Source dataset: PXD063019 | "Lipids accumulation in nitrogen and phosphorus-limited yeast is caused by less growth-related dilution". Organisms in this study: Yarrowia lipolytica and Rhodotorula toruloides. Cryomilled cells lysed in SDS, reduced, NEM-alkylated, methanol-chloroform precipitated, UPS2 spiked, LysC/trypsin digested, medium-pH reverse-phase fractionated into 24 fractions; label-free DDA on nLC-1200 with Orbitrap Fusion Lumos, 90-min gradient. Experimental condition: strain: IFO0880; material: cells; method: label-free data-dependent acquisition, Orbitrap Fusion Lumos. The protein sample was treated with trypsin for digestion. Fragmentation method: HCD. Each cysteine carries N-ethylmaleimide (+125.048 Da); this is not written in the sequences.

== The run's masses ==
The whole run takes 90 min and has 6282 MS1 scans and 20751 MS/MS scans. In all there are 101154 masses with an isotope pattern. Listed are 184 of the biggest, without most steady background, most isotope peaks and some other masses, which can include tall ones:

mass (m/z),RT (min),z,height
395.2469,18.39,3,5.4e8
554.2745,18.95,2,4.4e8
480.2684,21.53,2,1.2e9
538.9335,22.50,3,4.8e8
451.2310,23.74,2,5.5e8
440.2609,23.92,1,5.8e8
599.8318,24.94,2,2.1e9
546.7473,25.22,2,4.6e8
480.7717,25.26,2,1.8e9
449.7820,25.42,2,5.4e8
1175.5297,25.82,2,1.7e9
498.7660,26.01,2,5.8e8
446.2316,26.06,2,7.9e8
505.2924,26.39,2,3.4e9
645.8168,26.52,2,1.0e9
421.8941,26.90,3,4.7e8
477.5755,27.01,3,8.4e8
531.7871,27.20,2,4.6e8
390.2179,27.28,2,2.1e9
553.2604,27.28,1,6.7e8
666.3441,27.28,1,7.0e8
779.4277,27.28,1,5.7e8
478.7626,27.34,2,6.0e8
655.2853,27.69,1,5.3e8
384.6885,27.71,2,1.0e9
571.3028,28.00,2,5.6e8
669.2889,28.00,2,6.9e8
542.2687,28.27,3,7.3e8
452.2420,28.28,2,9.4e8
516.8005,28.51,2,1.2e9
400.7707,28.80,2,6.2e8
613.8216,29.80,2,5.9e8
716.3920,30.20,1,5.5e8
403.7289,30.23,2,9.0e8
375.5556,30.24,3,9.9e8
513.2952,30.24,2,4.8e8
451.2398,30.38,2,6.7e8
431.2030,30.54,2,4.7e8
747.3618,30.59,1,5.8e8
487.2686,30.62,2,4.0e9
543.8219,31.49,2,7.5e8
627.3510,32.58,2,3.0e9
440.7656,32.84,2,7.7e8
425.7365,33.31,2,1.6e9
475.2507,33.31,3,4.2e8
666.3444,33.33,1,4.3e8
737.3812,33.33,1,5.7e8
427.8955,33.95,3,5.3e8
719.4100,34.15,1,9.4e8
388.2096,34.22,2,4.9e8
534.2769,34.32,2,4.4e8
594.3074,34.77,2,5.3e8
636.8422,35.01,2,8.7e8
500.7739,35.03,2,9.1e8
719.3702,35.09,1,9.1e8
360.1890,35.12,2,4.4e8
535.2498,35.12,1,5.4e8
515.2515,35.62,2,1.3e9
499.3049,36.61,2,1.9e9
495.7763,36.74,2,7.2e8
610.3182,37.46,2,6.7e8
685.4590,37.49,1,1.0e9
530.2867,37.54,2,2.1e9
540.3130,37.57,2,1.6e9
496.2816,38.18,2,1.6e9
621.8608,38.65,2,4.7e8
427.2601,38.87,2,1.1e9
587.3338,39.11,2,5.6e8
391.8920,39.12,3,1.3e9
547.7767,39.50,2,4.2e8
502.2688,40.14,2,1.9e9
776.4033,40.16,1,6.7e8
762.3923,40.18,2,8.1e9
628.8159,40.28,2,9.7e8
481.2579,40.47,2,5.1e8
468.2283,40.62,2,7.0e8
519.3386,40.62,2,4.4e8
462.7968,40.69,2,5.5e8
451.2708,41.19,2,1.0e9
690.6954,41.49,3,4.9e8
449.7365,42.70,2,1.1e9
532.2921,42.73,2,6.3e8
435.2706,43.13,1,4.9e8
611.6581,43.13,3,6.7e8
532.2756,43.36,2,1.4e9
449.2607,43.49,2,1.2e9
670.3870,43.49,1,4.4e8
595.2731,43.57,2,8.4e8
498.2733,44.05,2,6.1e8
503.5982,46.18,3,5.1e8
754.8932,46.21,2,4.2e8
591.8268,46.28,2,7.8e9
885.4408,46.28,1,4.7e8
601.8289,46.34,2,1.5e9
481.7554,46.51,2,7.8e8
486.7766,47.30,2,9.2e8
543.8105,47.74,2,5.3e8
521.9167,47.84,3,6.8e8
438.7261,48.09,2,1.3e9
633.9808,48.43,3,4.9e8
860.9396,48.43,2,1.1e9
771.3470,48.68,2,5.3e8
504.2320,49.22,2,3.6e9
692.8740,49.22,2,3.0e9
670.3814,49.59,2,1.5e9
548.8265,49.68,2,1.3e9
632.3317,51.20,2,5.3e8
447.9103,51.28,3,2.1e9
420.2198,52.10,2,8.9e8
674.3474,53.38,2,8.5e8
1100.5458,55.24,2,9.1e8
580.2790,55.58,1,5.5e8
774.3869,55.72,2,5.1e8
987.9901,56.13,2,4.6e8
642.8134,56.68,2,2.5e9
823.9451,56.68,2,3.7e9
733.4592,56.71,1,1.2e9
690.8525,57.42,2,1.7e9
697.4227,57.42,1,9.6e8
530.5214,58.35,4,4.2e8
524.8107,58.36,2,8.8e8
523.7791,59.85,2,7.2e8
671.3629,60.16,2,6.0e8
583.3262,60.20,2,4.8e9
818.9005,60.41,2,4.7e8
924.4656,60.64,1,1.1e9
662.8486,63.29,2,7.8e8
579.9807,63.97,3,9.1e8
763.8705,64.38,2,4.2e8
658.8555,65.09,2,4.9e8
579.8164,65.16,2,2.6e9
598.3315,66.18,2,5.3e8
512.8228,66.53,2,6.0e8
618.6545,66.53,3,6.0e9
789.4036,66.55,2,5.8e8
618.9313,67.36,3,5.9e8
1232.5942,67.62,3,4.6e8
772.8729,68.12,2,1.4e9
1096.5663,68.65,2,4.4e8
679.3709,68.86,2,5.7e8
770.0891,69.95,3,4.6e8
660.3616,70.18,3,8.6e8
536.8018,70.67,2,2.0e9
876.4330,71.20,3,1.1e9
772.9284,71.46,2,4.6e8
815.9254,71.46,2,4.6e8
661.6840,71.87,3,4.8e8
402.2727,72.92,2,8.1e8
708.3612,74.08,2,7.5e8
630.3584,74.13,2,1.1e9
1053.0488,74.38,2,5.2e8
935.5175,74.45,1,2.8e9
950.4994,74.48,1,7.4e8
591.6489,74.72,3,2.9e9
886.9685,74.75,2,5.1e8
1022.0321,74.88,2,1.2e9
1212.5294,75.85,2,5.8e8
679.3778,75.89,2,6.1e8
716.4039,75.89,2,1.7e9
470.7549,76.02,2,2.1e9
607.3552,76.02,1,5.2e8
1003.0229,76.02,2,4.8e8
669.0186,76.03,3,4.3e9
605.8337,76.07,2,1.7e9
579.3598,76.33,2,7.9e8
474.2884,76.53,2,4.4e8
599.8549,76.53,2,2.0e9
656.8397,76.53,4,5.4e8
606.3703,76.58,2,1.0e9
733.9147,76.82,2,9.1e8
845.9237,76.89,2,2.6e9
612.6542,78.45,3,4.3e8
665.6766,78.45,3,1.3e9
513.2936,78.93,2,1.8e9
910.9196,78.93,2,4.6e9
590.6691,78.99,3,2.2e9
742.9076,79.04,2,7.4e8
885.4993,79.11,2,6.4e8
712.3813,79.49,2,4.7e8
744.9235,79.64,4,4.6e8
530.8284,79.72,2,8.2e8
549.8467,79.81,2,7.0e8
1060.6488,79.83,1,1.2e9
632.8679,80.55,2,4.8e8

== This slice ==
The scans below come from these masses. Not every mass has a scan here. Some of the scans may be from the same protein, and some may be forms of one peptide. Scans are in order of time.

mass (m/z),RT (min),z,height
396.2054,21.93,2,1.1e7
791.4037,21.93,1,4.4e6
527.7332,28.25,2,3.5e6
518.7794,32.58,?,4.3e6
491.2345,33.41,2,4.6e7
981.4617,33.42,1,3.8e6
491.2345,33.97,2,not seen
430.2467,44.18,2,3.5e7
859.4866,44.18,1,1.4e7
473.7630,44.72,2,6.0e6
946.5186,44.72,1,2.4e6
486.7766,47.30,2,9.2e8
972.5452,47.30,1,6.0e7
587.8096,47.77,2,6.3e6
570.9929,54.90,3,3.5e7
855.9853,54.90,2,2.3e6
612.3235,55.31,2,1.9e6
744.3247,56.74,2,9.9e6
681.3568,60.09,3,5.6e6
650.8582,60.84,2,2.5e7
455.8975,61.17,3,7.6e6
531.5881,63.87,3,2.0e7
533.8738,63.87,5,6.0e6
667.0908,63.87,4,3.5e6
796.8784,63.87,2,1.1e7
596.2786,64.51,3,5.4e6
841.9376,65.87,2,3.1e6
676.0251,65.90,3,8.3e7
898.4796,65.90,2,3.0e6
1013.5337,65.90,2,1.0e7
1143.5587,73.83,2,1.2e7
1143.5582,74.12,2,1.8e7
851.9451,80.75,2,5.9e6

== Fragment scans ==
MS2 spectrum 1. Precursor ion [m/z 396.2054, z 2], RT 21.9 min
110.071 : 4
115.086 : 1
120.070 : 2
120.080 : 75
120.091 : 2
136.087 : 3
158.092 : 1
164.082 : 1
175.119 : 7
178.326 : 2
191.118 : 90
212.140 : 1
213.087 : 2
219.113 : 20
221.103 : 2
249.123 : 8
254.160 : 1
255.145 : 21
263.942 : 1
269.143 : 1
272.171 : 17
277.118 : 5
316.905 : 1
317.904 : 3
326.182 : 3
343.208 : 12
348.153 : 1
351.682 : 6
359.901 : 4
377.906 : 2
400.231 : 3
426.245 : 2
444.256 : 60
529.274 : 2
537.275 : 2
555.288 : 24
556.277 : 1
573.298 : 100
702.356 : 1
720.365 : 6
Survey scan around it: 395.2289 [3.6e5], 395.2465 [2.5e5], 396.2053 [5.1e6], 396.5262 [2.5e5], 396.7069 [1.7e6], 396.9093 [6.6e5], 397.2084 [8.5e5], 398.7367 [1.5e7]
Assignment: AFETAPR (0.99)
Fragment ions: 175.119 [y1], 272.171 [y2], 343.208 [y3], 444.256 [y4], 573.298 [y5], 720.365 [y6], 219.113 [b2], 348.153 [b3], 158.092 [y1-NH3], 254.160 [y2-H2O], 255.145 [y2-NH3], 326.182 [y3-NH3], 426.245 [y4-H2O], 555.288 [y5-H2O], 556.277 [y5-NH3], 702.356 [y6-H2O], 351.682 [y6-H2O++], 191.118 [a2], 249.123 [internal FE-CO], 277.118 [internal FE], 120.080 [immonium F]

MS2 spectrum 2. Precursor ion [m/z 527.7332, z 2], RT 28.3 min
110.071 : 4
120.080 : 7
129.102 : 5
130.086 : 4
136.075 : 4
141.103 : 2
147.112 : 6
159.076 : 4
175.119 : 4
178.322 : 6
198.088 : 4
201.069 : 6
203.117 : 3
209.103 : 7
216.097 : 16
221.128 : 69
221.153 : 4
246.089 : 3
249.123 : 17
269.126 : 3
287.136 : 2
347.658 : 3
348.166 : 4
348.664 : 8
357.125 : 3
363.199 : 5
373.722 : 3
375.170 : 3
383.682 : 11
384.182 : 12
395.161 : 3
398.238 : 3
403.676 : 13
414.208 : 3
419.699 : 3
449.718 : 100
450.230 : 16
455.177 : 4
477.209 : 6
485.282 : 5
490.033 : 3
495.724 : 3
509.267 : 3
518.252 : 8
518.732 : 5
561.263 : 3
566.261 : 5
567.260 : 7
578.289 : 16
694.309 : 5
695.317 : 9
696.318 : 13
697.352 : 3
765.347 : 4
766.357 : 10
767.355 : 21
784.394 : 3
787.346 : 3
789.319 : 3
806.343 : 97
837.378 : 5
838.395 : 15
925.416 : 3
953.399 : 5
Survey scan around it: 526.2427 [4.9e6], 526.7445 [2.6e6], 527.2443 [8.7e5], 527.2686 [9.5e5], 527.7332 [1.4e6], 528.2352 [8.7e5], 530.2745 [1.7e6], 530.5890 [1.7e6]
Assignment: TFCQSSTR (0.98)
Fragment ions: 175.119 [y1], 363.199 [y3], 450.230 [y4], 578.289 [y5], 806.343 [y6], 403.676 [y6++], 477.209 [y7++], 249.123 [b2], 561.263 [y5-NH3], 789.319 [y6-NH3], 395.161 [y6-NH3++], 221.128 [a2], 518.732 [prec-H2O++], 198.088 [internal QS-H2O], 216.097 [internal QS], 357.125 [internal CQ], 120.080 [immonium F]

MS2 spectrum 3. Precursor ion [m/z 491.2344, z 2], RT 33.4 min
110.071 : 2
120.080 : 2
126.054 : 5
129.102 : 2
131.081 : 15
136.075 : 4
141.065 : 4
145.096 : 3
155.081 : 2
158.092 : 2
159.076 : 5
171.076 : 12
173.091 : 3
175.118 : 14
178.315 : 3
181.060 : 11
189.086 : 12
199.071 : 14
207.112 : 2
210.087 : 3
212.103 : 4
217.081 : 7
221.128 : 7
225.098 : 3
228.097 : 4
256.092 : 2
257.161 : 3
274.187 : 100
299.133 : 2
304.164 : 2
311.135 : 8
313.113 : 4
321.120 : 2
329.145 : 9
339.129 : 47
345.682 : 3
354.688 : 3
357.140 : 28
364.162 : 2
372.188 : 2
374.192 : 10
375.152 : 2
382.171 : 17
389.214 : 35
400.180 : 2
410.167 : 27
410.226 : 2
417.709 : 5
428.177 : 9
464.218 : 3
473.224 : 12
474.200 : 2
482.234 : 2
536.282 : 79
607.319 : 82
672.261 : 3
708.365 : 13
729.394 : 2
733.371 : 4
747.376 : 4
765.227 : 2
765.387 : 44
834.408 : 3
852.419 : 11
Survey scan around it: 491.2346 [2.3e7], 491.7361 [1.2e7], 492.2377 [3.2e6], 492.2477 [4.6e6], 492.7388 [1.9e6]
Assignment: ESGTAFDVR (0.99)
Fragment ions: 175.118 [y1], 274.187 [y2], 389.214 [y3], 536.282 [y4], 607.319 [y5], 304.164 [y5++], 708.365 [y6], 354.688 [y6++], 765.387 [y7], 852.419 [y8], 217.081 [b2], 375.152 [b4], 158.092 [y1-NH3], 257.161 [y2-NH3], 372.188 [y3-NH3], 345.682 [y6-H2O++], 747.376 [y7-H2O], 374.192 [y7-H2O++], 834.408 [y8-H2O], 417.709 [y8-H2O++], 199.071 [b2-H2O], 256.092 [b3-H2O], 357.140 [b4-H2O], 428.177 [b5-H2O], 189.086 [a2], 482.234 [prec-H2O++], 131.081 [internal GT-CO], 141.065 [internal GT-H2O], 145.096 [internal TA-CO], 155.081 [internal TA-H2O], 159.076 [internal GT], 173.091 [internal TA], 120.080 [immonium F]

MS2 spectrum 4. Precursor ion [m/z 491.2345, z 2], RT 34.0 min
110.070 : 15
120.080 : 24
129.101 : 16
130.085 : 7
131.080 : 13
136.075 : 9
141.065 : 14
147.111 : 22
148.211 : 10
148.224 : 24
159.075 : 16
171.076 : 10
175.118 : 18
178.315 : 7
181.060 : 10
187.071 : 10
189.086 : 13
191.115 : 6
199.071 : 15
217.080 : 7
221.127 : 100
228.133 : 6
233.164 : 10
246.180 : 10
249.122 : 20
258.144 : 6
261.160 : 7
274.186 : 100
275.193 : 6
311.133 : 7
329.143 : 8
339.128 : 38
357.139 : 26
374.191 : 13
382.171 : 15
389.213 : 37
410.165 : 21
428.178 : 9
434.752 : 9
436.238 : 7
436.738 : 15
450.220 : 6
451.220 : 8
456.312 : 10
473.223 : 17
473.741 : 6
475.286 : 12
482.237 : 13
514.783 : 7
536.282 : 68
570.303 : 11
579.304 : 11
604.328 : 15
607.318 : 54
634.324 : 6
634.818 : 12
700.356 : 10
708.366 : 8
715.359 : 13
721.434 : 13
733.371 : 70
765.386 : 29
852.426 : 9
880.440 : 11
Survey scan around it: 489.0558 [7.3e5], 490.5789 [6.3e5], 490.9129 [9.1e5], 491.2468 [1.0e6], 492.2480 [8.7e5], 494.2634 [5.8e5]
The same precursor as scan 3. Shared peaks include that scan's y1, y2, y3, y4, y5, y6, y7 and y8.
Assignment: ESGTAFDVR (0.99)
Fragment ions: 175.118 [y1], 274.186 [y2], 389.213 [y3], 536.282 [y4], 607.318 [y5], 708.366 [y6], 765.386 [y7], 852.426 [y8], 217.080 [b2], 374.191 [y7-H2O++], 199.071 [b2-H2O], 357.139 [b4-H2O], 428.178 [b5-H2O], 189.086 [a2], 120.080 [immonium F]

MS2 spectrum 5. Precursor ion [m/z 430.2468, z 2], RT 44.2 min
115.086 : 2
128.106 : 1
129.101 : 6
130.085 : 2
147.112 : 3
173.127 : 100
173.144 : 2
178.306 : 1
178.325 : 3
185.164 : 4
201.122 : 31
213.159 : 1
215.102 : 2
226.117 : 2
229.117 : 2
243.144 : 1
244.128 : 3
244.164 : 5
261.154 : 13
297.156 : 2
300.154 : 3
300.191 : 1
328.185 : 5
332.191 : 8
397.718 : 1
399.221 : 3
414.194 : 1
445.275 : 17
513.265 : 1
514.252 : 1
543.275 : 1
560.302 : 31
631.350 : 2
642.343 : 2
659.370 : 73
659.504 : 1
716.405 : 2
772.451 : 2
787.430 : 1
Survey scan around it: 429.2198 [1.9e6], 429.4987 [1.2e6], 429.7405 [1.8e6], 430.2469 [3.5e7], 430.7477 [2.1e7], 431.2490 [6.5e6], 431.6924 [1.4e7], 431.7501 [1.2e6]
Assignment: SLVDLANK (0.99)
Fragment ions: 147.112 [y1], 261.154 [y2], 332.191 [y3], 445.275 [y4], 560.302 [y5], 659.370 [y6], 772.451 [y7], 201.122 [b2], 300.191 [b3], 129.101 [y1-H2O], 130.085 [y1-NH3], 243.144 [y2-H2O], 244.128 [y2-NH3], 543.275 [y5-NH3], 642.343 [y6-NH3], 173.127 [a2], 185.164 [internal LV-CO], 213.159 [internal LV], 215.102 [internal VD], 229.117 [internal DL], 300.154 [internal DLA], 328.185 [internal LVD], 399.221 [internal VDLA], 414.194 [internal DLAN]

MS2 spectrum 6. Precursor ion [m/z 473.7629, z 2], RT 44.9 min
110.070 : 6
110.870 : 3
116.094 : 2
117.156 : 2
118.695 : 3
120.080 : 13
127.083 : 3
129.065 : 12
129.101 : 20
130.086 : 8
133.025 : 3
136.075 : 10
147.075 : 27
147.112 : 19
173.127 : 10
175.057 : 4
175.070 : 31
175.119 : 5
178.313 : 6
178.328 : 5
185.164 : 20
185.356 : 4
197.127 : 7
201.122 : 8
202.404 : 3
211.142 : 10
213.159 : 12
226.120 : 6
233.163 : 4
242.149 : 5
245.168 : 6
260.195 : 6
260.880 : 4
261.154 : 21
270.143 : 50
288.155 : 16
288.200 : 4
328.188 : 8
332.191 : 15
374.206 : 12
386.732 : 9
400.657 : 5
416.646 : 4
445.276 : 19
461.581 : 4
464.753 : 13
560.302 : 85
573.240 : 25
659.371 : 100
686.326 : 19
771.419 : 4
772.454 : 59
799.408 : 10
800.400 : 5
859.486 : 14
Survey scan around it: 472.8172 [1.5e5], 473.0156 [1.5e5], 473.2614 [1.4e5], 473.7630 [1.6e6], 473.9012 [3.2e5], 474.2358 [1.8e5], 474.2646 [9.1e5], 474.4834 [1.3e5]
Against scan 5, this peptide measures about 87.03 Da heavier. Recurring here: that scan's y1, y2, y3, y4, y5, y6 and y7. Shifted by that mass: scan 5's b2 to 288.155 (b3 here).
Assignment: SSLVDLANK (0.99)
Fragment ions: 147.112 [y1], 261.154 [y2], 332.191 [y3], 445.276 [y4], 560.302 [y5], 659.371 [y6], 772.454 [y7], 386.732 [y7++], 859.486 [y8], 175.070 [b2], 288.155 [b3], 129.101 [y1-H2O], 130.086 [y1-NH3], 270.143 [b3-H2O], 147.075 [a2], 464.753 [prec-H2O++], 173.127 [internal SL-CO], 185.164 [internal LV-CO], 201.122 [internal SL], 213.159 [internal LV], 328.188 [internal LVD]

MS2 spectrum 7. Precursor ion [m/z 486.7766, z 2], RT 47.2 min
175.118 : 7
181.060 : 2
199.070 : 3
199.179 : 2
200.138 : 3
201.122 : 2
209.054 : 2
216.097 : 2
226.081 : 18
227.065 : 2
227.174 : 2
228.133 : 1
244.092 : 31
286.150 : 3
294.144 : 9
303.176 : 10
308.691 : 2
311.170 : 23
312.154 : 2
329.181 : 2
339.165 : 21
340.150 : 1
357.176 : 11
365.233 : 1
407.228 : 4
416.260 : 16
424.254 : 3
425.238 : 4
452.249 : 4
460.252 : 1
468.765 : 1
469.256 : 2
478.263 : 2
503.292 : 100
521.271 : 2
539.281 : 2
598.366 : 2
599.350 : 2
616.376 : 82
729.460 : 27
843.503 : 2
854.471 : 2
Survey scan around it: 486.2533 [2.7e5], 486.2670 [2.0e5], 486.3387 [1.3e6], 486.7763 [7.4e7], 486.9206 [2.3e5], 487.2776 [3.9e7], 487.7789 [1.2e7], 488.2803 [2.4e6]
Assignment: ENILSIQR (0.99)
Fragment ions: 175.118 [y1], 303.176 [y2], 416.260 [y3], 503.292 [y4], 616.376 [y5], 308.691 [y5++], 729.460 [y6], 365.233 [y6++], 843.503 [y7], 244.092 [b2], 357.176 [b3], 286.150 [y2-NH3], 598.366 [y5-H2O], 599.350 [y5-NH3], 226.081 [b2-H2O], 227.065 [b2-NH3], 339.165 [b3-H2O], 340.150 [b3-NH3], 452.249 [b4-H2O], 539.281 [b5-H2O], 216.097 [a2], 329.181 [a3], 478.263 [prec-NH3++], 199.179 [internal IL-CO], 200.138 [internal NI-CO], 201.122 [internal LS], 227.174 [internal IL], 228.133 [internal NI]

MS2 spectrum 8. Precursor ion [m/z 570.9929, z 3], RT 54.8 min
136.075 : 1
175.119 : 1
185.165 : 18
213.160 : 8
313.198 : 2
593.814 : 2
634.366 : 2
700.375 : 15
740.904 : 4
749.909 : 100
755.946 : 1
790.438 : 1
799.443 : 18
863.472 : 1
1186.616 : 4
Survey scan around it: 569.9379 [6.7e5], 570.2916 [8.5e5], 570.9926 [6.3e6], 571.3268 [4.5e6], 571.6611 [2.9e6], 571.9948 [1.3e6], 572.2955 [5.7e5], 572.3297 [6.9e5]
Assignment: IVVGRPPEAGTGAFAIR (0.90)
Fragment ions: 175.119 [y1], 634.366 [y6], 863.472 [y9], 1186.616 [y12], 593.814 [y12++], 700.375 [y14++], 749.909 [y15++], 799.443 [y16++], 213.160 [b2], 740.904 [y15-H2O++], 790.438 [y16-H2O++], 185.165 [a2], 313.198 [internal VGR]

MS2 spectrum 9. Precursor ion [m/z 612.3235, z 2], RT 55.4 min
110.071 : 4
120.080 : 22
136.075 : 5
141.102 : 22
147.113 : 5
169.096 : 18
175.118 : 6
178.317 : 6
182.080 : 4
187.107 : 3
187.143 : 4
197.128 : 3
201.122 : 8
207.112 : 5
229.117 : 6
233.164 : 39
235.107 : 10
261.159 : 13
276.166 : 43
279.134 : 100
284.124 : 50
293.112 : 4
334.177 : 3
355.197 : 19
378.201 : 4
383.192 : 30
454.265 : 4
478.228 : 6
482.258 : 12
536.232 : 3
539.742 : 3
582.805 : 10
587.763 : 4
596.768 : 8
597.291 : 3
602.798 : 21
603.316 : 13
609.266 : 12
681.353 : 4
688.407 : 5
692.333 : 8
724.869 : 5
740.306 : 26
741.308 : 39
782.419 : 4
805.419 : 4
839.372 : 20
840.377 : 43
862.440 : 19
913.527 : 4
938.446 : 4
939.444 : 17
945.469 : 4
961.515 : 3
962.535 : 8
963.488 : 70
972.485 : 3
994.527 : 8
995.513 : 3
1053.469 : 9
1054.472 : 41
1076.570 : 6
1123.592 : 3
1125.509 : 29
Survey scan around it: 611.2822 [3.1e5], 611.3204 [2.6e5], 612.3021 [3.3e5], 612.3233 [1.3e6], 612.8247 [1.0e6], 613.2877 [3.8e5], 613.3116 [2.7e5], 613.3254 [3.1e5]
Assignment: FLTGIRPQEY (0.99)
Fragment ions: 182.080 [y1], 536.232 [y4], 692.333 [y5], 805.419 [y6], 862.440 [y7], 963.488 [y8], 1076.570 [y9], 261.159 [b2], 688.407 [b6], 913.527 [b8], 293.112 [y2-H2O], 945.469 [y8-H2O], 233.164 [a2], 603.316 [prec-H2O++], 120.080 [immonium F], 136.075 [immonium Y]

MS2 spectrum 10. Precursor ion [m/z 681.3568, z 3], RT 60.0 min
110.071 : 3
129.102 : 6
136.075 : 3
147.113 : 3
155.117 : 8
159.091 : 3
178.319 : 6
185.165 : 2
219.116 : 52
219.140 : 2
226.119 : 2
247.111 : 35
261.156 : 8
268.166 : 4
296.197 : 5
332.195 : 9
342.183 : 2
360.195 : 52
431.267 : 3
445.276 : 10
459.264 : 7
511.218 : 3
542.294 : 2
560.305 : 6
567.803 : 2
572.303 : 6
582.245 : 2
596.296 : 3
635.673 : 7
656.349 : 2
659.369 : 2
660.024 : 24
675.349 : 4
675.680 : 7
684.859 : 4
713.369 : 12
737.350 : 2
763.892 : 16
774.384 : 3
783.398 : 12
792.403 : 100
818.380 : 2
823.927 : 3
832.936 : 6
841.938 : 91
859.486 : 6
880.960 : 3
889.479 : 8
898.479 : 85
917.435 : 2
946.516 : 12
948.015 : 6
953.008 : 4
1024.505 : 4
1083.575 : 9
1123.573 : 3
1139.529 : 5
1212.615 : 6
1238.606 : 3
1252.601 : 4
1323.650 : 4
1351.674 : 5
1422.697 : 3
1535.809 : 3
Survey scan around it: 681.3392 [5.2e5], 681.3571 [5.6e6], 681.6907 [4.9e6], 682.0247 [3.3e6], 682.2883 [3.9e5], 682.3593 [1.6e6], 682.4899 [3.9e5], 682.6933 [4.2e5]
Compared with scan 6, the neutral mass is about 1095.54 Da heavier. Shared peaks include scan 6's y1, y2, y3, y4, y5, y6 and y8.
Assignment: M(ox)VLVGTGGVEHSSLVDLANK (0.99)
Fragment ions: 147.113 [y1], 261.156 [y2], 332.195 [y3], 445.276 [y4], 560.305 [y5], 659.369 [y6], 859.486 [y8], 946.516 [y9], 1083.575 [y10], 542.294 [y10++], 1212.615 [y11], 656.349 [y12++], 684.859 [y13++], 713.369 [y14++], 763.892 [y15++], 792.403 [y16++], 841.938 [y17++], 898.479 [y18++], 948.015 [y19++], 247.111 [b2], 360.195 [b3], 459.264 [b4], 129.102 [y1-H2O], 1351.674 [y13-NH3], 783.398 [y16-H2O++], 832.936 [y17-H2O++], 889.479 [y18-H2O++], 296.197 [b3-CH4SO], 342.183 [b3-H2O], 1252.601 [b13-H2O], 219.116 [a2], 431.267 [a4], 660.024 [prec-CH4SO+++], 675.349 [prec-H2O+++], 675.680 [prec-NH3+++], 110.071 [immonium H]

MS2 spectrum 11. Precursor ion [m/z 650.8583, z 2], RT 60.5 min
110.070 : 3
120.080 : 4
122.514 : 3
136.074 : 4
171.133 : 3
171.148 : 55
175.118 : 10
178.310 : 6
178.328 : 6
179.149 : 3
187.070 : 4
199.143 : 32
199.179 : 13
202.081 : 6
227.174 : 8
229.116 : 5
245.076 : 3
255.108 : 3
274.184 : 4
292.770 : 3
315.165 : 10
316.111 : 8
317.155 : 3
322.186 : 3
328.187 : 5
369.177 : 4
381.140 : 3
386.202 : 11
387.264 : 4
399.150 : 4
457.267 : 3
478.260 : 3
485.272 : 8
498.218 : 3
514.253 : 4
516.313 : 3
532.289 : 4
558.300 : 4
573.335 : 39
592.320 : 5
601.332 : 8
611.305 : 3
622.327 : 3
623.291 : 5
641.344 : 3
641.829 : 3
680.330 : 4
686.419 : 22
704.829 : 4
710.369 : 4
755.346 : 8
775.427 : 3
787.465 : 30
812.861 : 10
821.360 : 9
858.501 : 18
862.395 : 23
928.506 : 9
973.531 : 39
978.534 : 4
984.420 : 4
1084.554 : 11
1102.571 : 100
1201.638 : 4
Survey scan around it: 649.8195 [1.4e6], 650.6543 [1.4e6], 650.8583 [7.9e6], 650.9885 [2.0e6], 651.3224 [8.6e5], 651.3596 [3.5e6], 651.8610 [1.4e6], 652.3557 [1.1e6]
Assignment: VVEDATLGELVR (0.99)
Fragment ions: 175.118 [y1], 274.184 [y2], 387.264 [y3], 516.313 [y4], 573.335 [y5], 686.419 [y6], 787.465 [y7], 858.501 [y8], 973.531 [y9], 1102.571 [y10], 1201.638 [y11], 601.332 [y11++], 199.143 [b2], 328.187 [b3], 514.253 [b5], 478.260 [y9-H2O++], 1084.554 [y10-H2O], 592.320 [y11-H2O++], 710.369 [b7-H2O], 171.148 [a2], 187.070 [internal DA], 229.116 [internal VE], 245.076 [internal ED], 316.111 [internal EDA]

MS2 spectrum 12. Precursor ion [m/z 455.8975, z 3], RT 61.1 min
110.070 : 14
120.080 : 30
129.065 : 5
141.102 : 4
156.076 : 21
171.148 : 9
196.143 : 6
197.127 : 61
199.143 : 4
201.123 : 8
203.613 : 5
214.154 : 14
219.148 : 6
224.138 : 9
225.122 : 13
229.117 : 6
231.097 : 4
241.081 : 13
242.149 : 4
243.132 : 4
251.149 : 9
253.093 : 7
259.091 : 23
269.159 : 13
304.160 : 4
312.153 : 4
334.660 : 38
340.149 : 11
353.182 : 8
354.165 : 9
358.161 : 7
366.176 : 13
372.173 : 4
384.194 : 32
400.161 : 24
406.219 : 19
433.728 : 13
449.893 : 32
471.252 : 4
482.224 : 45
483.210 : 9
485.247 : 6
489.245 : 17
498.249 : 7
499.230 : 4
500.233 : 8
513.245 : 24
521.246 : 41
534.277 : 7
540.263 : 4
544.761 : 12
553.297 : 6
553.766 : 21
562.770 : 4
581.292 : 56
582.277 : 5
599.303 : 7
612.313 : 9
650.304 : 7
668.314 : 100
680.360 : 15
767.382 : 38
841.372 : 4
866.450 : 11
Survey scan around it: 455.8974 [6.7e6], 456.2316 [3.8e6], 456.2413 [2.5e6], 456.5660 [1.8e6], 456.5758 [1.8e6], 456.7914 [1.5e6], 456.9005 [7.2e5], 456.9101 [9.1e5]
Assignment: QLEEVVFDHLH (0.99)
Fragment ions: 156.076 [y1], 269.159 [y2], 406.219 [y3], 203.613 [y3++], 521.246 [y4], 668.314 [y5], 334.660 [y5++], 767.382 [y6], 384.194 [y6++], 866.450 [y7], 433.728 [y7++], 498.249 [y8++], 562.770 [y9++], 242.149 [b2], 500.233 [b4], 599.303 [b5], 251.149 [y2-H2O], 650.304 [y5-H2O], 489.245 [y8-H2O++], 553.766 [y9-H2O++], 224.138 [b2-H2O], 225.122 [b2-NH3], 353.182 [b3-H2O], 354.165 [b3-NH3], 482.224 [b4-H2O], 483.210 [b4-NH3], 581.292 [b5-H2O], 582.277 [b5-NH3], 680.360 [b6-H2O], 540.263 [b9-H2O++], 214.154 [a2], 449.893 [prec-H2O+++], 171.148 [internal VV-CO], 199.143 [internal VV], 201.123 [internal EV-CO], 229.117 [internal EV], 231.097 [internal EE-CO], 241.081 [internal EE-H2O], 243.132 [internal LE], 253.093 [internal DH], 259.091 [internal EE], 340.149 [internal EEV-H2O], 358.161 [internal EEV], 366.176 [internal DHL], 372.173 [internal LEE], 400.161 [internal FDH], 499.230 [internal VFDH], 513.245 [internal FDHL], 110.070 [immonium H], 120.080 [immonium F]

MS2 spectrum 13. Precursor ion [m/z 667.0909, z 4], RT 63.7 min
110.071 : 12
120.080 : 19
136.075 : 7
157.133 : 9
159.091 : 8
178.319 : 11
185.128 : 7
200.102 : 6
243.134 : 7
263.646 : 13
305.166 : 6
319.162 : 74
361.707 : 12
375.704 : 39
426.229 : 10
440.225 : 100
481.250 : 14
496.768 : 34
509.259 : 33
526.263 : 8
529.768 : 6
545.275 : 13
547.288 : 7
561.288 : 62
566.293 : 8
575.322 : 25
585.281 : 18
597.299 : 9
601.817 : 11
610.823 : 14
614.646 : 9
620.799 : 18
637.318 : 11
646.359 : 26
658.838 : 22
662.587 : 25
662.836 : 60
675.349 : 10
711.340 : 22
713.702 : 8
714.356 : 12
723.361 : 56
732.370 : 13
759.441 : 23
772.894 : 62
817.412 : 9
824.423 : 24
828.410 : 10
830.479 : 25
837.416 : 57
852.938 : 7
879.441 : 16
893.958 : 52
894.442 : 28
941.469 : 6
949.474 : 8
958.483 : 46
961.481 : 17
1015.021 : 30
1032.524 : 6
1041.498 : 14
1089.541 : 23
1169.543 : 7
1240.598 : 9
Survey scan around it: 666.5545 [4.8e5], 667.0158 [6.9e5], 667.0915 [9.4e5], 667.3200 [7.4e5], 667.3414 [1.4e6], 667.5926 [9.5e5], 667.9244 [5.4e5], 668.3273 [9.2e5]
Assignment: RSQHQLELEVENLGAHLNAYTSR (0.99)
Fragment ions: 526.263 [y4], 597.299 [y5], 711.340 [y6], 824.423 [y7], 961.481 [y8], 481.250 [y8++], 1032.524 [y9], 1089.541 [y10], 545.275 [y10++], 601.817 [y11++], 658.838 [y12++], 723.361 [y13++], 772.894 [y14++], 837.416 [y15++], 893.958 [y16++], 958.483 [y17++], 1015.021 [y18++], 509.259 [b4], 637.318 [b5], 319.162 [b5++], 375.704 [b6++], 879.441 [b7], 440.225 [b7++], 496.768 [b8++], 561.288 [b9++], 610.823 [b10++], 675.349 [b11++], 732.370 [b12++], 817.412 [b14++], 852.938 [b15++], 614.646 [b16+++], 714.356 [y13-H2O++], 828.410 [y15-H2O++], 949.474 [y17-H2O++], 662.587 [prec-H2O++++], 662.836 [prec-NH3++++], 243.134 [internal LE], 110.071 [immonium H], 136.075 [immonium Y]
Looks chimeric with: AILQHDSEFQAIAPM(ox)LAK (3+, m/z 667.01): 185.128 [b2], 575.322 [y5], 646.359 [y6], 759.441 [y7], 830.479 [y8], 1041.498 [b9], 1240.598 [b11]

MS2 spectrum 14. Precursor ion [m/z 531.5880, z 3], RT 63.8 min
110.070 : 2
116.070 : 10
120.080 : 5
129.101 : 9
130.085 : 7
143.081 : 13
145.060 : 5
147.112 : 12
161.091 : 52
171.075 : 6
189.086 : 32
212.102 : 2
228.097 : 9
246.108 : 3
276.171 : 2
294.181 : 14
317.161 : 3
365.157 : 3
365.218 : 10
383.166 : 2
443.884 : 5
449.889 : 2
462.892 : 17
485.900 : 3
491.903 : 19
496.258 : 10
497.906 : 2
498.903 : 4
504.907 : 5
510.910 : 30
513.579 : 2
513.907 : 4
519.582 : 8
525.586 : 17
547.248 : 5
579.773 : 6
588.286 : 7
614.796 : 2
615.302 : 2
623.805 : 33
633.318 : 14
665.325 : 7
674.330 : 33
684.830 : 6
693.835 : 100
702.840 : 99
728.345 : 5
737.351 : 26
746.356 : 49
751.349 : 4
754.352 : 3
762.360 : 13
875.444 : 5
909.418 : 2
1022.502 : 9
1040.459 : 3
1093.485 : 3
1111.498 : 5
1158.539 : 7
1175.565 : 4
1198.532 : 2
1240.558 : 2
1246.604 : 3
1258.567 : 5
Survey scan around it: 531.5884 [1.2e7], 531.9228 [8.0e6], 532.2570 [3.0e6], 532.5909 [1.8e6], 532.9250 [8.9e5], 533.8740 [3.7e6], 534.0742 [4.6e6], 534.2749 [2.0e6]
Assignment: TSGTAH(ox)FLEHMAFK (0.99)
Fragment ions: 147.112 [y1], 294.181 [y2], 365.218 [y3], 496.258 [y4], 633.318 [y5], 317.161 [y5++], 762.360 [y6], 875.444 [y7], 1175.565 [y9], 588.286 [y9++], 1246.604 [y10], 623.805 [y10++], 674.330 [y11++], 449.889 [y11+++], 702.840 [y12++], 746.356 [y13++], 497.906 [y13+++], 189.086 [b2], 246.108 [b3], 129.101 [y1-H2O], 130.085 [y1-NH3], 276.171 [y2-H2O], 1158.539 [y9-NH3], 579.773 [y9-NH3++], 614.796 [y10-H2O++], 665.325 [y11-H2O++], 693.835 [y12-H2O++], 737.351 [y13-H2O++], 171.075 [b2-H2O], 228.097 [b3-H2O], 161.091 [a2], 525.586 [prec-H2O+++], 145.060 [internal SG], 383.166 [internal GTAH(ox)], 110.070 [immonium H], 120.080 [immonium F], 615.302 [y10-H2O++ isotope]

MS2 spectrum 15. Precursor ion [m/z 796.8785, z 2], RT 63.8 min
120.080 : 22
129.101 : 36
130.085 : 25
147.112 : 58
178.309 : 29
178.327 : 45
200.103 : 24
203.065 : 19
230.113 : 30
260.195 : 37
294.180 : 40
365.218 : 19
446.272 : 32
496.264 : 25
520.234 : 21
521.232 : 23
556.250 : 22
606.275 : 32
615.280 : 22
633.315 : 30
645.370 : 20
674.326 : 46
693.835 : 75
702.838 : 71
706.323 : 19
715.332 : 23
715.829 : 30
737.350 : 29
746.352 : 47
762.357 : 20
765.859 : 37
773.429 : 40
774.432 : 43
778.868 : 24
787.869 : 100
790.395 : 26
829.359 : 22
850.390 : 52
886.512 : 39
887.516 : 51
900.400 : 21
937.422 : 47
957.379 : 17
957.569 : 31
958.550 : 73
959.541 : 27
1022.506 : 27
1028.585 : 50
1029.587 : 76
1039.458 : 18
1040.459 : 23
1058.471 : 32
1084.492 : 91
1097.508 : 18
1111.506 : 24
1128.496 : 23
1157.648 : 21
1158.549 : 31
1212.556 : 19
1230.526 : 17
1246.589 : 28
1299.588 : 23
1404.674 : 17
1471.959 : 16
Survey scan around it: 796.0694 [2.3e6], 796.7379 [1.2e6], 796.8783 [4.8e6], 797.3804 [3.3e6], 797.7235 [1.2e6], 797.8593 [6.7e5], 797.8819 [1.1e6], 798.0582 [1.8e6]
Same neutral mass as scan 14, in a different charge state and at about the same time. Shared peaks include that scan's y3, y4, y5, y6, y10, y11++, y12++ and y13++.
Assignment: TSGTAH(ox)FLEHMAFK (0.75)
Fragment ions: 147.112 [y1], 294.180 [y2], 365.218 [y3], 496.264 [y4], 633.315 [y5], 762.357 [y6], 1022.506 [y8], 1246.589 [y10], 674.326 [y11++], 1404.674 [y12], 702.838 [y12++], 746.352 [y13++], 1097.508 [b10], 1299.588 [b12], 129.101 [y1-H2O], 130.085 [y1-NH3], 1158.549 [y9-NH3], 615.280 [y10-NH3++], 693.835 [y12-H2O++], 737.350 [y13-H2O++], 787.869 [prec-H2O++], 230.113 [internal GTA], 120.080 [immonium F]

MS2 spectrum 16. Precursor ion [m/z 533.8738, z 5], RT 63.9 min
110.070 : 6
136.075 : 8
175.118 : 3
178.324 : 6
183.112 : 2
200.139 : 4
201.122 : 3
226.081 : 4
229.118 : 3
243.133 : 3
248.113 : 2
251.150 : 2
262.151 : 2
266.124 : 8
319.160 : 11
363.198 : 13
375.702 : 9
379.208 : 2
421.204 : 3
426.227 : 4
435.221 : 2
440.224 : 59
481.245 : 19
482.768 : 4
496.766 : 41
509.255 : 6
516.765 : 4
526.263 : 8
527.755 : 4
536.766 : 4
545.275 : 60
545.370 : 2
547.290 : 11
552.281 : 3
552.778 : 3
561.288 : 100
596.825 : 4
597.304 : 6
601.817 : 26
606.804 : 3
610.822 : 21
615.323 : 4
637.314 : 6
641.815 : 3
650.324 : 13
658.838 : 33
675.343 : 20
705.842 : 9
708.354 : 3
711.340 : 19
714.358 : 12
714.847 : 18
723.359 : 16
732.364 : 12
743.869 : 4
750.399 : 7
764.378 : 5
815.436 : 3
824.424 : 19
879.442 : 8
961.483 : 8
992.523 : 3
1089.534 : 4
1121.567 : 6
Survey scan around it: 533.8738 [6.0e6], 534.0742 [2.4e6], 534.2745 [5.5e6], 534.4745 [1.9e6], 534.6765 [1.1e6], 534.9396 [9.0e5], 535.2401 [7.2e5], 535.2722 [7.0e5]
Same neutral mass as scan 13, in a different charge state and at about the same time. Shared peaks include scan 13's y7, y8, y8++, y10, y10++, y11++, y12++ and y13++.
Assignment: RSQHQLELEVENLGAHLNAYTSR (0.99)
Fragment ions: 175.118 [y1], 262.151 [y2], 363.198 [y3], 526.263 [y4], 711.340 [y6], 824.424 [y7], 961.483 [y8], 481.245 [y8++], 516.765 [y9++], 1089.534 [y10], 545.275 [y10++], 601.817 [y11++], 658.838 [y12++], 723.359 [y13++], 509.255 [b4], 637.314 [b5], 319.160 [b5++], 750.399 [b6], 375.702 [b6++], 879.442 [b7], 440.224 [b7++], 992.523 [b8], 496.766 [b8++], 1121.567 [b9], 561.288 [b9++], 610.822 [b10++], 675.343 [b11++], 732.364 [b12++], 536.766 [y10-NH3++], 650.324 [y12-NH3++], 714.358 [y13-H2O++], 714.847 [y13-NH3++], 764.378 [y14-NH3++], 552.281 [b9-H2O++], 552.778 [b9-NH3++], 201.122 [internal EV-CO], 229.118 [internal EV], 243.133 [internal LE], 251.150 [internal HL], 266.124 [internal QH], 379.208 [internal HQL], 110.070 [immonium H], 136.075 [immonium Y]

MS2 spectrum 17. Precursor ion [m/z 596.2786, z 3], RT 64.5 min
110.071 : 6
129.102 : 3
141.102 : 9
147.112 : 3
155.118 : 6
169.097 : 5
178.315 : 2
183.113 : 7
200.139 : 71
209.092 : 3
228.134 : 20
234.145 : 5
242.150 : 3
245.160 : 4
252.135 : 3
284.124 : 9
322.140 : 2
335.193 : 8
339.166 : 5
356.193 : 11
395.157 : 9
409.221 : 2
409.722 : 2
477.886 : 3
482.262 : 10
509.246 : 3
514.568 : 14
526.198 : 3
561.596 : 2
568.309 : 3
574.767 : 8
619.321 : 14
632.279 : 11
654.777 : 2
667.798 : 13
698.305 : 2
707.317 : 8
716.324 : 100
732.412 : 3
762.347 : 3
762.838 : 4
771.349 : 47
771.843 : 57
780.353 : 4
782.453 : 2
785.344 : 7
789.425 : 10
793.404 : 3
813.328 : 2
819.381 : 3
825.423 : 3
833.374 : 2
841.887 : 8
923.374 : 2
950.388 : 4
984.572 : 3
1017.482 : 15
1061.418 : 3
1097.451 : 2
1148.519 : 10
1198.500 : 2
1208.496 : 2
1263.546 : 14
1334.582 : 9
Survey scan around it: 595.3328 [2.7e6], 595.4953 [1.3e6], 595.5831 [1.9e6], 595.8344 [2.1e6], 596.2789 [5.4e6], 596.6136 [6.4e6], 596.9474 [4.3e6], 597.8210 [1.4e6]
Assignment: NIQPADMCGIHFTSK (0.99)
Fragment ions: 147.112 [y1], 234.145 [y2], 335.193 [y3], 482.262 [y4], 619.321 [y5], 732.412 [y6], 789.425 [y7], 1017.482 [y8], 509.246 [y8++], 1148.519 [y9], 574.767 [y9++], 1263.546 [y10], 632.279 [y10++], 1334.582 [y11], 667.798 [y11++], 716.324 [y12++], 477.886 [y12+++], 780.353 [y13++], 228.134 [b2], 356.193 [b3], 129.102 [y1-H2O], 707.317 [y12-H2O++], 771.349 [y13-H2O++], 771.843 [y13-NH3++], 339.166 [b3-NH3], 200.139 [a2], 141.102 [internal PA-CO], 169.097 [internal PA], 242.150 [internal IQ], 284.124 [internal PAD], 110.071 [immonium H]

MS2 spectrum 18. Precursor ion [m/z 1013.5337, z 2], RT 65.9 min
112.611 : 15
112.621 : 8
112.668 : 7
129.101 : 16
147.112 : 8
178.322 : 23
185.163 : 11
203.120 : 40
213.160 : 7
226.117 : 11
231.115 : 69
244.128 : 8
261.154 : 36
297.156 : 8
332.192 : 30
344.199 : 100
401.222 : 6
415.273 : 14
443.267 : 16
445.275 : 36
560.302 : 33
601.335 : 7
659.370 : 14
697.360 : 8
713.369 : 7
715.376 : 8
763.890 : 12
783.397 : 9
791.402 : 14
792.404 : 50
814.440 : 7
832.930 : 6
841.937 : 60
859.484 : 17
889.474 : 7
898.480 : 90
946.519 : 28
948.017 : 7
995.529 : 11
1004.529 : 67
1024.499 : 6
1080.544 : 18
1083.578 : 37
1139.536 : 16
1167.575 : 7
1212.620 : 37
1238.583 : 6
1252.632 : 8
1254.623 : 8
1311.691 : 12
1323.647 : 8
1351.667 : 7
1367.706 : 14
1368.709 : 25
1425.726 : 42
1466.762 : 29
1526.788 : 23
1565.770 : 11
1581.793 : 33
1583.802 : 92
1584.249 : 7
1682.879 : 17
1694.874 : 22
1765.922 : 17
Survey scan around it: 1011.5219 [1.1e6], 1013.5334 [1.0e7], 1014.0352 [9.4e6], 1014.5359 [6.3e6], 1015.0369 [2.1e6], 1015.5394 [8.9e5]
Compared with scan 10, the neutral mass is about 16.00 Da lighter. Shared peaks include scan 10's y10, y11, y14++, y15++, y16++, y17++, y18++ and y19++. Moved by the same mass: scan 10's b2 to 231.115, b3 to 344.199, b4 to 443.267.
Assignment: MVLVGTGGVEHSSLVDLANK (0.99)
Fragment ions: 147.112 [y1], 261.154 [y2], 332.192 [y3], 445.275 [y4], 560.302 [y5], 659.370 [y6], 859.484 [y8], 946.519 [y9], 1083.578 [y10], 1212.620 [y11], 1311.691 [y12], 1368.709 [y13], 1425.726 [y14], 713.369 [y14++], 1526.788 [y15], 763.890 [y15++], 1583.802 [y16], 792.404 [y16++], 1682.879 [y17], 841.937 [y17++], 898.480 [y18++], 948.017 [y19++], 231.115 [b2], 344.199 [b3], 443.267 [b4], 601.335 [b6], 715.376 [b8], 814.440 [b9], 1080.544 [b11], 1167.575 [b12], 1254.623 [b13], 1367.706 [b14], 1466.762 [b15], 1581.793 [b16], 791.402 [b16++], 1694.874 [b17], 1765.922 [b18], 129.101 [y1-H2O], 244.128 [y2-NH3], 1351.667 [y13-NH3], 1565.770 [y16-H2O], 783.397 [y16-H2O++], 832.930 [y17-H2O++], 889.474 [y18-H2O++], 697.360 [b8-H2O], 203.120 [a2], 415.273 [a4], 1004.529 [prec-H2O++], 185.163 [internal VL-CO], 213.160 [internal VL]

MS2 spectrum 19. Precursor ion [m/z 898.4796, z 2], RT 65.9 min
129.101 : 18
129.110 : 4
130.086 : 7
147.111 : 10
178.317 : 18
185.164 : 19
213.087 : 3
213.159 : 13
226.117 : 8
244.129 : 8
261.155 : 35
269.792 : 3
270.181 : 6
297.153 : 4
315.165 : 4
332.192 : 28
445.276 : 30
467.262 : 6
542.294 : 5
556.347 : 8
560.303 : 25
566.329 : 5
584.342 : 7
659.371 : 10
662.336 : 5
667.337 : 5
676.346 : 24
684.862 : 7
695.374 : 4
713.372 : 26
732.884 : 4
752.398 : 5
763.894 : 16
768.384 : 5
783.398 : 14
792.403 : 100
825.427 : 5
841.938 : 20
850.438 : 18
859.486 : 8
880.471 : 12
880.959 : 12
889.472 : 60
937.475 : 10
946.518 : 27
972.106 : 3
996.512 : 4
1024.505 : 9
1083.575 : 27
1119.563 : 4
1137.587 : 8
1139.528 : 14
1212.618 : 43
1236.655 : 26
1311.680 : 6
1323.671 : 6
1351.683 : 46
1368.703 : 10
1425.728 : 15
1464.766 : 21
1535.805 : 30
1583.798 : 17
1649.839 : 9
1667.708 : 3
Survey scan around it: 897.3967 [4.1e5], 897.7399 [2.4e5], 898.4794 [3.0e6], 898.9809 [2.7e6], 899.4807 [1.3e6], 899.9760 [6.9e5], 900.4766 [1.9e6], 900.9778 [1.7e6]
Against scan 18, the neutral mass is about 230.11 Da lighter. The two peak together, so the shorter may have broken off the longer in the ion source. The peaks in common include that scan's y11, y12, y13, y14, y15++, y16, y16++ and y17++. Moved by the same mass: that scan's b4 to 213.159 (b2 here), b9 to 584.342 (b7 here), b11 to 850.438 (b9 here), b12 to 937.475 (b10 here), b13 to 1024.505 (b11 here).
Assignment: LVGTGGVEHSSLVDLANK (0.99)
Fragment ions: 147.111 [y1], 261.155 [y2], 332.192 [y3], 445.276 [y4], 560.303 [y5], 659.371 [y6], 859.486 [y8], 946.518 [y9], 1083.575 [y10], 542.294 [y10++], 1212.618 [y11], 1311.680 [y12], 1368.703 [y13], 684.862 [y13++], 1425.728 [y14], 763.894 [y15++], 1583.798 [y16], 792.403 [y16++], 841.938 [y17++], 213.159 [b2], 270.181 [b3], 584.342 [b7], 850.438 [b9], 937.475 [b10], 1024.505 [b11], 1137.587 [b12], 1236.655 [b13], 1351.683 [b14], 676.346 [b14++], 1464.766 [b15], 732.884 [b15++], 1535.805 [b16], 1649.839 [b17], 825.427 [b17++], 129.101 [y1-H2O], 130.086 [y1-NH3], 244.129 [y2-NH3], 315.165 [y3-NH3], 783.398 [y16-H2O++], 467.262 [b6-H2O], 566.329 [b7-H2O], 695.374 [b8-H2O], 667.337 [b14-H2O++], 185.164 [a2], 556.347 [a7], 996.512 [a11], 889.472 [prec-H2O++]

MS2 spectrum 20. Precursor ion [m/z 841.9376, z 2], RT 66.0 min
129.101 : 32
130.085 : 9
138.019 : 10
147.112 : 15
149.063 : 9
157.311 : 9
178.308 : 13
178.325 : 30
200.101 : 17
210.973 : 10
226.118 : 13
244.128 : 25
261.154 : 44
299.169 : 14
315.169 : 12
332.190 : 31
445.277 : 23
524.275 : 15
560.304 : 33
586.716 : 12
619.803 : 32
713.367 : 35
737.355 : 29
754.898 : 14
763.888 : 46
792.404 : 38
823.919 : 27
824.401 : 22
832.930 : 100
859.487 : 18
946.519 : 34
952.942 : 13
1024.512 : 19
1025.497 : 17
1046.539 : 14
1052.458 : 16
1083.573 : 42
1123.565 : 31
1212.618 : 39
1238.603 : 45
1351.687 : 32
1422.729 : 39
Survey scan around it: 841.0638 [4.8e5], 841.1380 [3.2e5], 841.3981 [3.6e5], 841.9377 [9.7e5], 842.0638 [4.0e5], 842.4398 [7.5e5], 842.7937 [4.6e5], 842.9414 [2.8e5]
Against scan 19, the neutral mass is about 113.08 Da lighter. Recurring here: that scan's y4, y5, y8, y9, y10, y11, y15++ and y16++. Moved by the same mass: that scan's b9 to 737.355 (b8 here), b10 to 824.401 (b9 here), b12 to 1024.512 (b11 here), b13 to 1123.565 (b12 here), b14 to 1238.603 (b13 here).
Assignment: VGTGGVEHSSLVDLANK (0.99)
Fragment ions: 147.112 [y1], 261.154 [y2], 332.190 [y3], 445.277 [y4], 560.304 [y5], 859.487 [y8], 946.519 [y9], 1083.573 [y10], 1212.618 [y11], 713.367 [y14++], 763.888 [y15++], 792.404 [y16++], 315.169 [b4], 737.355 [b8], 824.401 [b9], 1024.512 [b11], 1123.565 [b12], 1238.603 [b13], 619.803 [b13++], 1351.687 [b14], 1422.729 [b15], 130.085 [y1-NH3], 244.128 [y2-NH3], 754.898 [y15-H2O++], 129.101 [a2], 832.930 [prec-H2O++], 299.169 [internal LAN]

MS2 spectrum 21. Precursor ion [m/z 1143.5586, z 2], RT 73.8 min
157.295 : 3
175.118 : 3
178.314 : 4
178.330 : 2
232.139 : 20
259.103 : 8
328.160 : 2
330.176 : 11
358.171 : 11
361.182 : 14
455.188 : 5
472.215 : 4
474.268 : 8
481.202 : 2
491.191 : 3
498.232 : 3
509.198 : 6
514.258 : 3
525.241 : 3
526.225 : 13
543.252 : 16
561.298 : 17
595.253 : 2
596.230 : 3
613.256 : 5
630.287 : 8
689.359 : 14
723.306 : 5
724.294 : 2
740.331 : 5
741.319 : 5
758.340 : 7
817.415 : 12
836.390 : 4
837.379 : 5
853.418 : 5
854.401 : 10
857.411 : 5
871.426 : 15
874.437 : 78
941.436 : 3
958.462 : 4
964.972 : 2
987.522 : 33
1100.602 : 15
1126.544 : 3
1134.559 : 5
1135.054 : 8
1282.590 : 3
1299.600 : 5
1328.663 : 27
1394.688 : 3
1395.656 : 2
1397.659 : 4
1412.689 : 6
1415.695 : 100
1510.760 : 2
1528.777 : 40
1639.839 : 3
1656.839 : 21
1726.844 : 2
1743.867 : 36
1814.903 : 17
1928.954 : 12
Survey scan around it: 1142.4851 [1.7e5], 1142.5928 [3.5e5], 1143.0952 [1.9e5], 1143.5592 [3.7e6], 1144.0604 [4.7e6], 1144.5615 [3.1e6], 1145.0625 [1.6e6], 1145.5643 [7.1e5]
Assignment: GSNVNASQISCLLGQQSLEGR (0.99)
Fragment ions: 175.118 [y1], 232.139 [y2], 361.182 [y3], 474.268 [y4], 561.298 [y5], 689.359 [y6], 817.415 [y7], 874.437 [y8], 987.522 [y9], 1100.602 [y10], 1328.663 [y11], 1415.695 [y12], 1528.777 [y13], 1656.839 [y14], 1743.867 [y15], 1814.903 [y16], 1928.954 [y17], 964.972 [y17++], 259.103 [b3], 358.171 [b4], 472.215 [b5], 543.252 [b6], 630.287 [b7], 758.340 [b8], 871.426 [b9], 958.462 [b10], 1299.600 [b12], 1412.689 [b13], 857.411 [y8-NH3], 1510.760 [y13-H2O], 1726.844 [y15-NH3], 455.188 [b5-NH3], 525.241 [b6-H2O], 526.225 [b6-NH3], 613.256 [b7-NH3], 740.331 [b8-H2O], 741.319 [b8-NH3], 853.418 [b9-H2O], 854.401 [b9-NH3], 941.436 [b10-NH3], 1395.656 [b13-NH3], 330.176 [a4], 1134.559 [prec-H2O++], 1135.054 [prec-NH3++], 328.160 [internal NVN]

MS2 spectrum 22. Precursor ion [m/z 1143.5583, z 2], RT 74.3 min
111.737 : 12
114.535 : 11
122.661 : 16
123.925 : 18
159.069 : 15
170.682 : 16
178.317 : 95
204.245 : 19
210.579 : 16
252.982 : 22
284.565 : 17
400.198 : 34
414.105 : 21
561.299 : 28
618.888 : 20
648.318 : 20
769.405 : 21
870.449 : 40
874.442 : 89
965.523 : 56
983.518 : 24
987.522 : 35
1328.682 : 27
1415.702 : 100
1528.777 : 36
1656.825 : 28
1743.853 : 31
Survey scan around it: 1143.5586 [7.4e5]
The same precursor as scan 21. Shared peaks include that scan's y5, y8, y9, y11, y12, y13, y14 and y15.
Assignment: GSNVNASQISCLLGQQSLEGR (0.90)
Fragment ions: 561.299 [y5], 874.442 [y8], 987.522 [y9], 1328.682 [y11], 1415.702 [y12], 1528.777 [y13], 1656.825 [y14], 1743.853 [y15]

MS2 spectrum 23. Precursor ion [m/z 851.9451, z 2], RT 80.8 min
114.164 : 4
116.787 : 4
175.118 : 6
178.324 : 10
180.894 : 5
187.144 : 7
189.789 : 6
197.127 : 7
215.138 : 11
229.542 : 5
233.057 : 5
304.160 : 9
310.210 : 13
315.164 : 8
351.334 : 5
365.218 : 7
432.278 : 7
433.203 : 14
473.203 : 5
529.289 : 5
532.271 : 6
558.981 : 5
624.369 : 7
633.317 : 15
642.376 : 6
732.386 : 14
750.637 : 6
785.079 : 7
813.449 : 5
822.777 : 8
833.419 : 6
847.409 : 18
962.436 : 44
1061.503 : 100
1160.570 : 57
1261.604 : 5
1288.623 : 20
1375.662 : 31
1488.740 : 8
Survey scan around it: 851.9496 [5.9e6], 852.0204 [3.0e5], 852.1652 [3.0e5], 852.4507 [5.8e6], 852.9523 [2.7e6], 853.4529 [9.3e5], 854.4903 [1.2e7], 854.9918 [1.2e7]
Assignment: LTLSQVVDDVTVEER (0.99)
Fragment ions: 175.118 [y1], 304.160 [y2], 433.203 [y3], 532.271 [y4], 633.317 [y5], 732.386 [y6], 847.409 [y7], 962.436 [y8], 1061.503 [y9], 1160.570 [y10], 1288.623 [y11], 1375.662 [y12], 1488.740 [y13], 215.138 [b2], 642.376 [b6], 473.203 [y8-NH3++], 197.127 [b2-H2O], 310.210 [b3-H2O], 624.369 [b6-H2O], 187.144 [a2], 315.164 [internal SQV]

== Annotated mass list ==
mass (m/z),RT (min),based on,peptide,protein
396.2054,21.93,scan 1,AFETAPR,DNA-directed RNA polymerase subunit (A0A2T0AIQ4)
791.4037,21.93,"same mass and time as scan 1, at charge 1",AFETAPR,DNA-directed RNA polymerase subunit (A0A2T0AIQ4)
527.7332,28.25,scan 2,TFCQSSTR,DNA-directed RNA polymerase subunit (A0A2T0AIQ4)
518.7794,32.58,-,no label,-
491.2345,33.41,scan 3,ESGTAFDVR,DNA-directed RNA polymerase subunit (A0A2T0AIQ4)
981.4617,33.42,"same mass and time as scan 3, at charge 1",ESGTAFDVR,DNA-directed RNA polymerase subunit (A0A2T0AIQ4)
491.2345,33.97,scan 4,ESGTAFDVR,DNA-directed RNA polymerase subunit (A0A2T0AIQ4)
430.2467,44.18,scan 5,SLVDLANK,mitochondrial processing peptidase (A0A0K3CR23)
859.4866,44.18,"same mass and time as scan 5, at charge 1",SLVDLANK,mitochondrial processing peptidase (A0A0K3CR23)
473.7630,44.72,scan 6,SSLVDLANK,mitochondrial processing peptidase (A0A0K3CR23)
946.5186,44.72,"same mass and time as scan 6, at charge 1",SSLVDLANK,mitochondrial processing peptidase (A0A0K3CR23)
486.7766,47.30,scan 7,ENILSIQR,mitochondrial processing peptidase (A0A0K3CR23)
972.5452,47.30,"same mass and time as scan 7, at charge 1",ENILSIQR,mitochondrial processing peptidase (A0A0K3CR23)
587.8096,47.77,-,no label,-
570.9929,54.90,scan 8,IVVGRPPEAGTGAFAIR,DNA-directed RNA polymerase subunit (A0A2T0AIQ4)
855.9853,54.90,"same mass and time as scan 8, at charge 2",IVVGRPPEAGTGAFAIR,DNA-directed RNA polymerase subunit (A0A2T0AIQ4)
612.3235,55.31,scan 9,FLTGIRPQEY,DNA-directed RNA polymerase subunit (A0A2T0AIQ4)
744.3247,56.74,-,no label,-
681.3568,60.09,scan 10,M(ox)VLVGTGGVEHSSLVDLANK,mitochondrial processing peptidase (A0A0K3CR23)
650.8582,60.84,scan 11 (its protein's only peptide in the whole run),VVEDATLGELVR,Ubiquitin-activating enzyme E1-like (A0A0K3CII7) (rests on one peptide)
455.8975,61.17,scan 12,QLEEVVFDHLH,mitochondrial processing peptidase (A0A0K3CR23)
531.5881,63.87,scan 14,TSGTAH(ox)FLEHMAFK,mitochondrial processing peptidase (A0A0K3CR23)
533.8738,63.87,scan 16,RSQHQLELEVENLGAHLNAYTSR,mitochondrial processing peptidase (A0A0K3CR23)
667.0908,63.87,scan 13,RSQHQLELEVENLGAHLNAYTSR,mitochondrial processing peptidase (A0A0K3CR23)
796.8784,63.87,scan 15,TSGTAH(ox)FLEHMAFK (uncertain),"mitochondrial processing peptidase (A0A0K3CR23), if the peptide is right"
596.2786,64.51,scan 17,NIQPADMCGIHFTSK,DNA-directed RNA polymerase subunit (A0A2T0AIQ4)
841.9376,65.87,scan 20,VGTGGVEHSSLVDLANK,mitochondrial processing peptidase (A0A0K3CR23)
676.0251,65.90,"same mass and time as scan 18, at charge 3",MVLVGTGGVEHSSLVDLANK,mitochondrial processing peptidase (A0A0K3CR23)
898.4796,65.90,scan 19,LVGTGGVEHSSLVDLANK,mitochondrial processing peptidase (A0A0K3CR23)
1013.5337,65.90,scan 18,MVLVGTGGVEHSSLVDLANK,mitochondrial processing peptidase (A0A0K3CR23)
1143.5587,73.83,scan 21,GSNVNASQISCLLGQQSLEGR,DNA-directed RNA polymerase subunit (A0A2T0AIQ4)
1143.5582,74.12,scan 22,GSNVNASQISCLLGQQSLEGR,DNA-directed RNA polymerase subunit (A0A2T0AIQ4)
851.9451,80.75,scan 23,LTLSQVVDDVTVEER,DNA-directed RNA polymerase subunit (A0A2T0AIQ4)

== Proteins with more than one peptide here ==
- Scans 1, 2, 3, 4, 8, 9, 17, 21, 22 and 23: 8 peptides of DNA-directed RNA polymerase subunit (AAT19DRAFT_8942, A0A2T0AIQ4). These scans cover residues 216-224, 827-841, 1027-1047, 1063-1069, 1078-1087, 1351-1373 and 1759-1775 of its 1782 residues.
- Scans 5, 6, 7, 10, 12, 13, 14, 16, 18, 19 and 20: 9 peptides of mitochondrial processing peptidase (FGENESH: predicted gene_11.13, A0A0K3CR23). These scans cover residues 69-82, 87-109, 161-171, 189-196 and 212-231 of its 467 residues. Scan 15 may belong here too.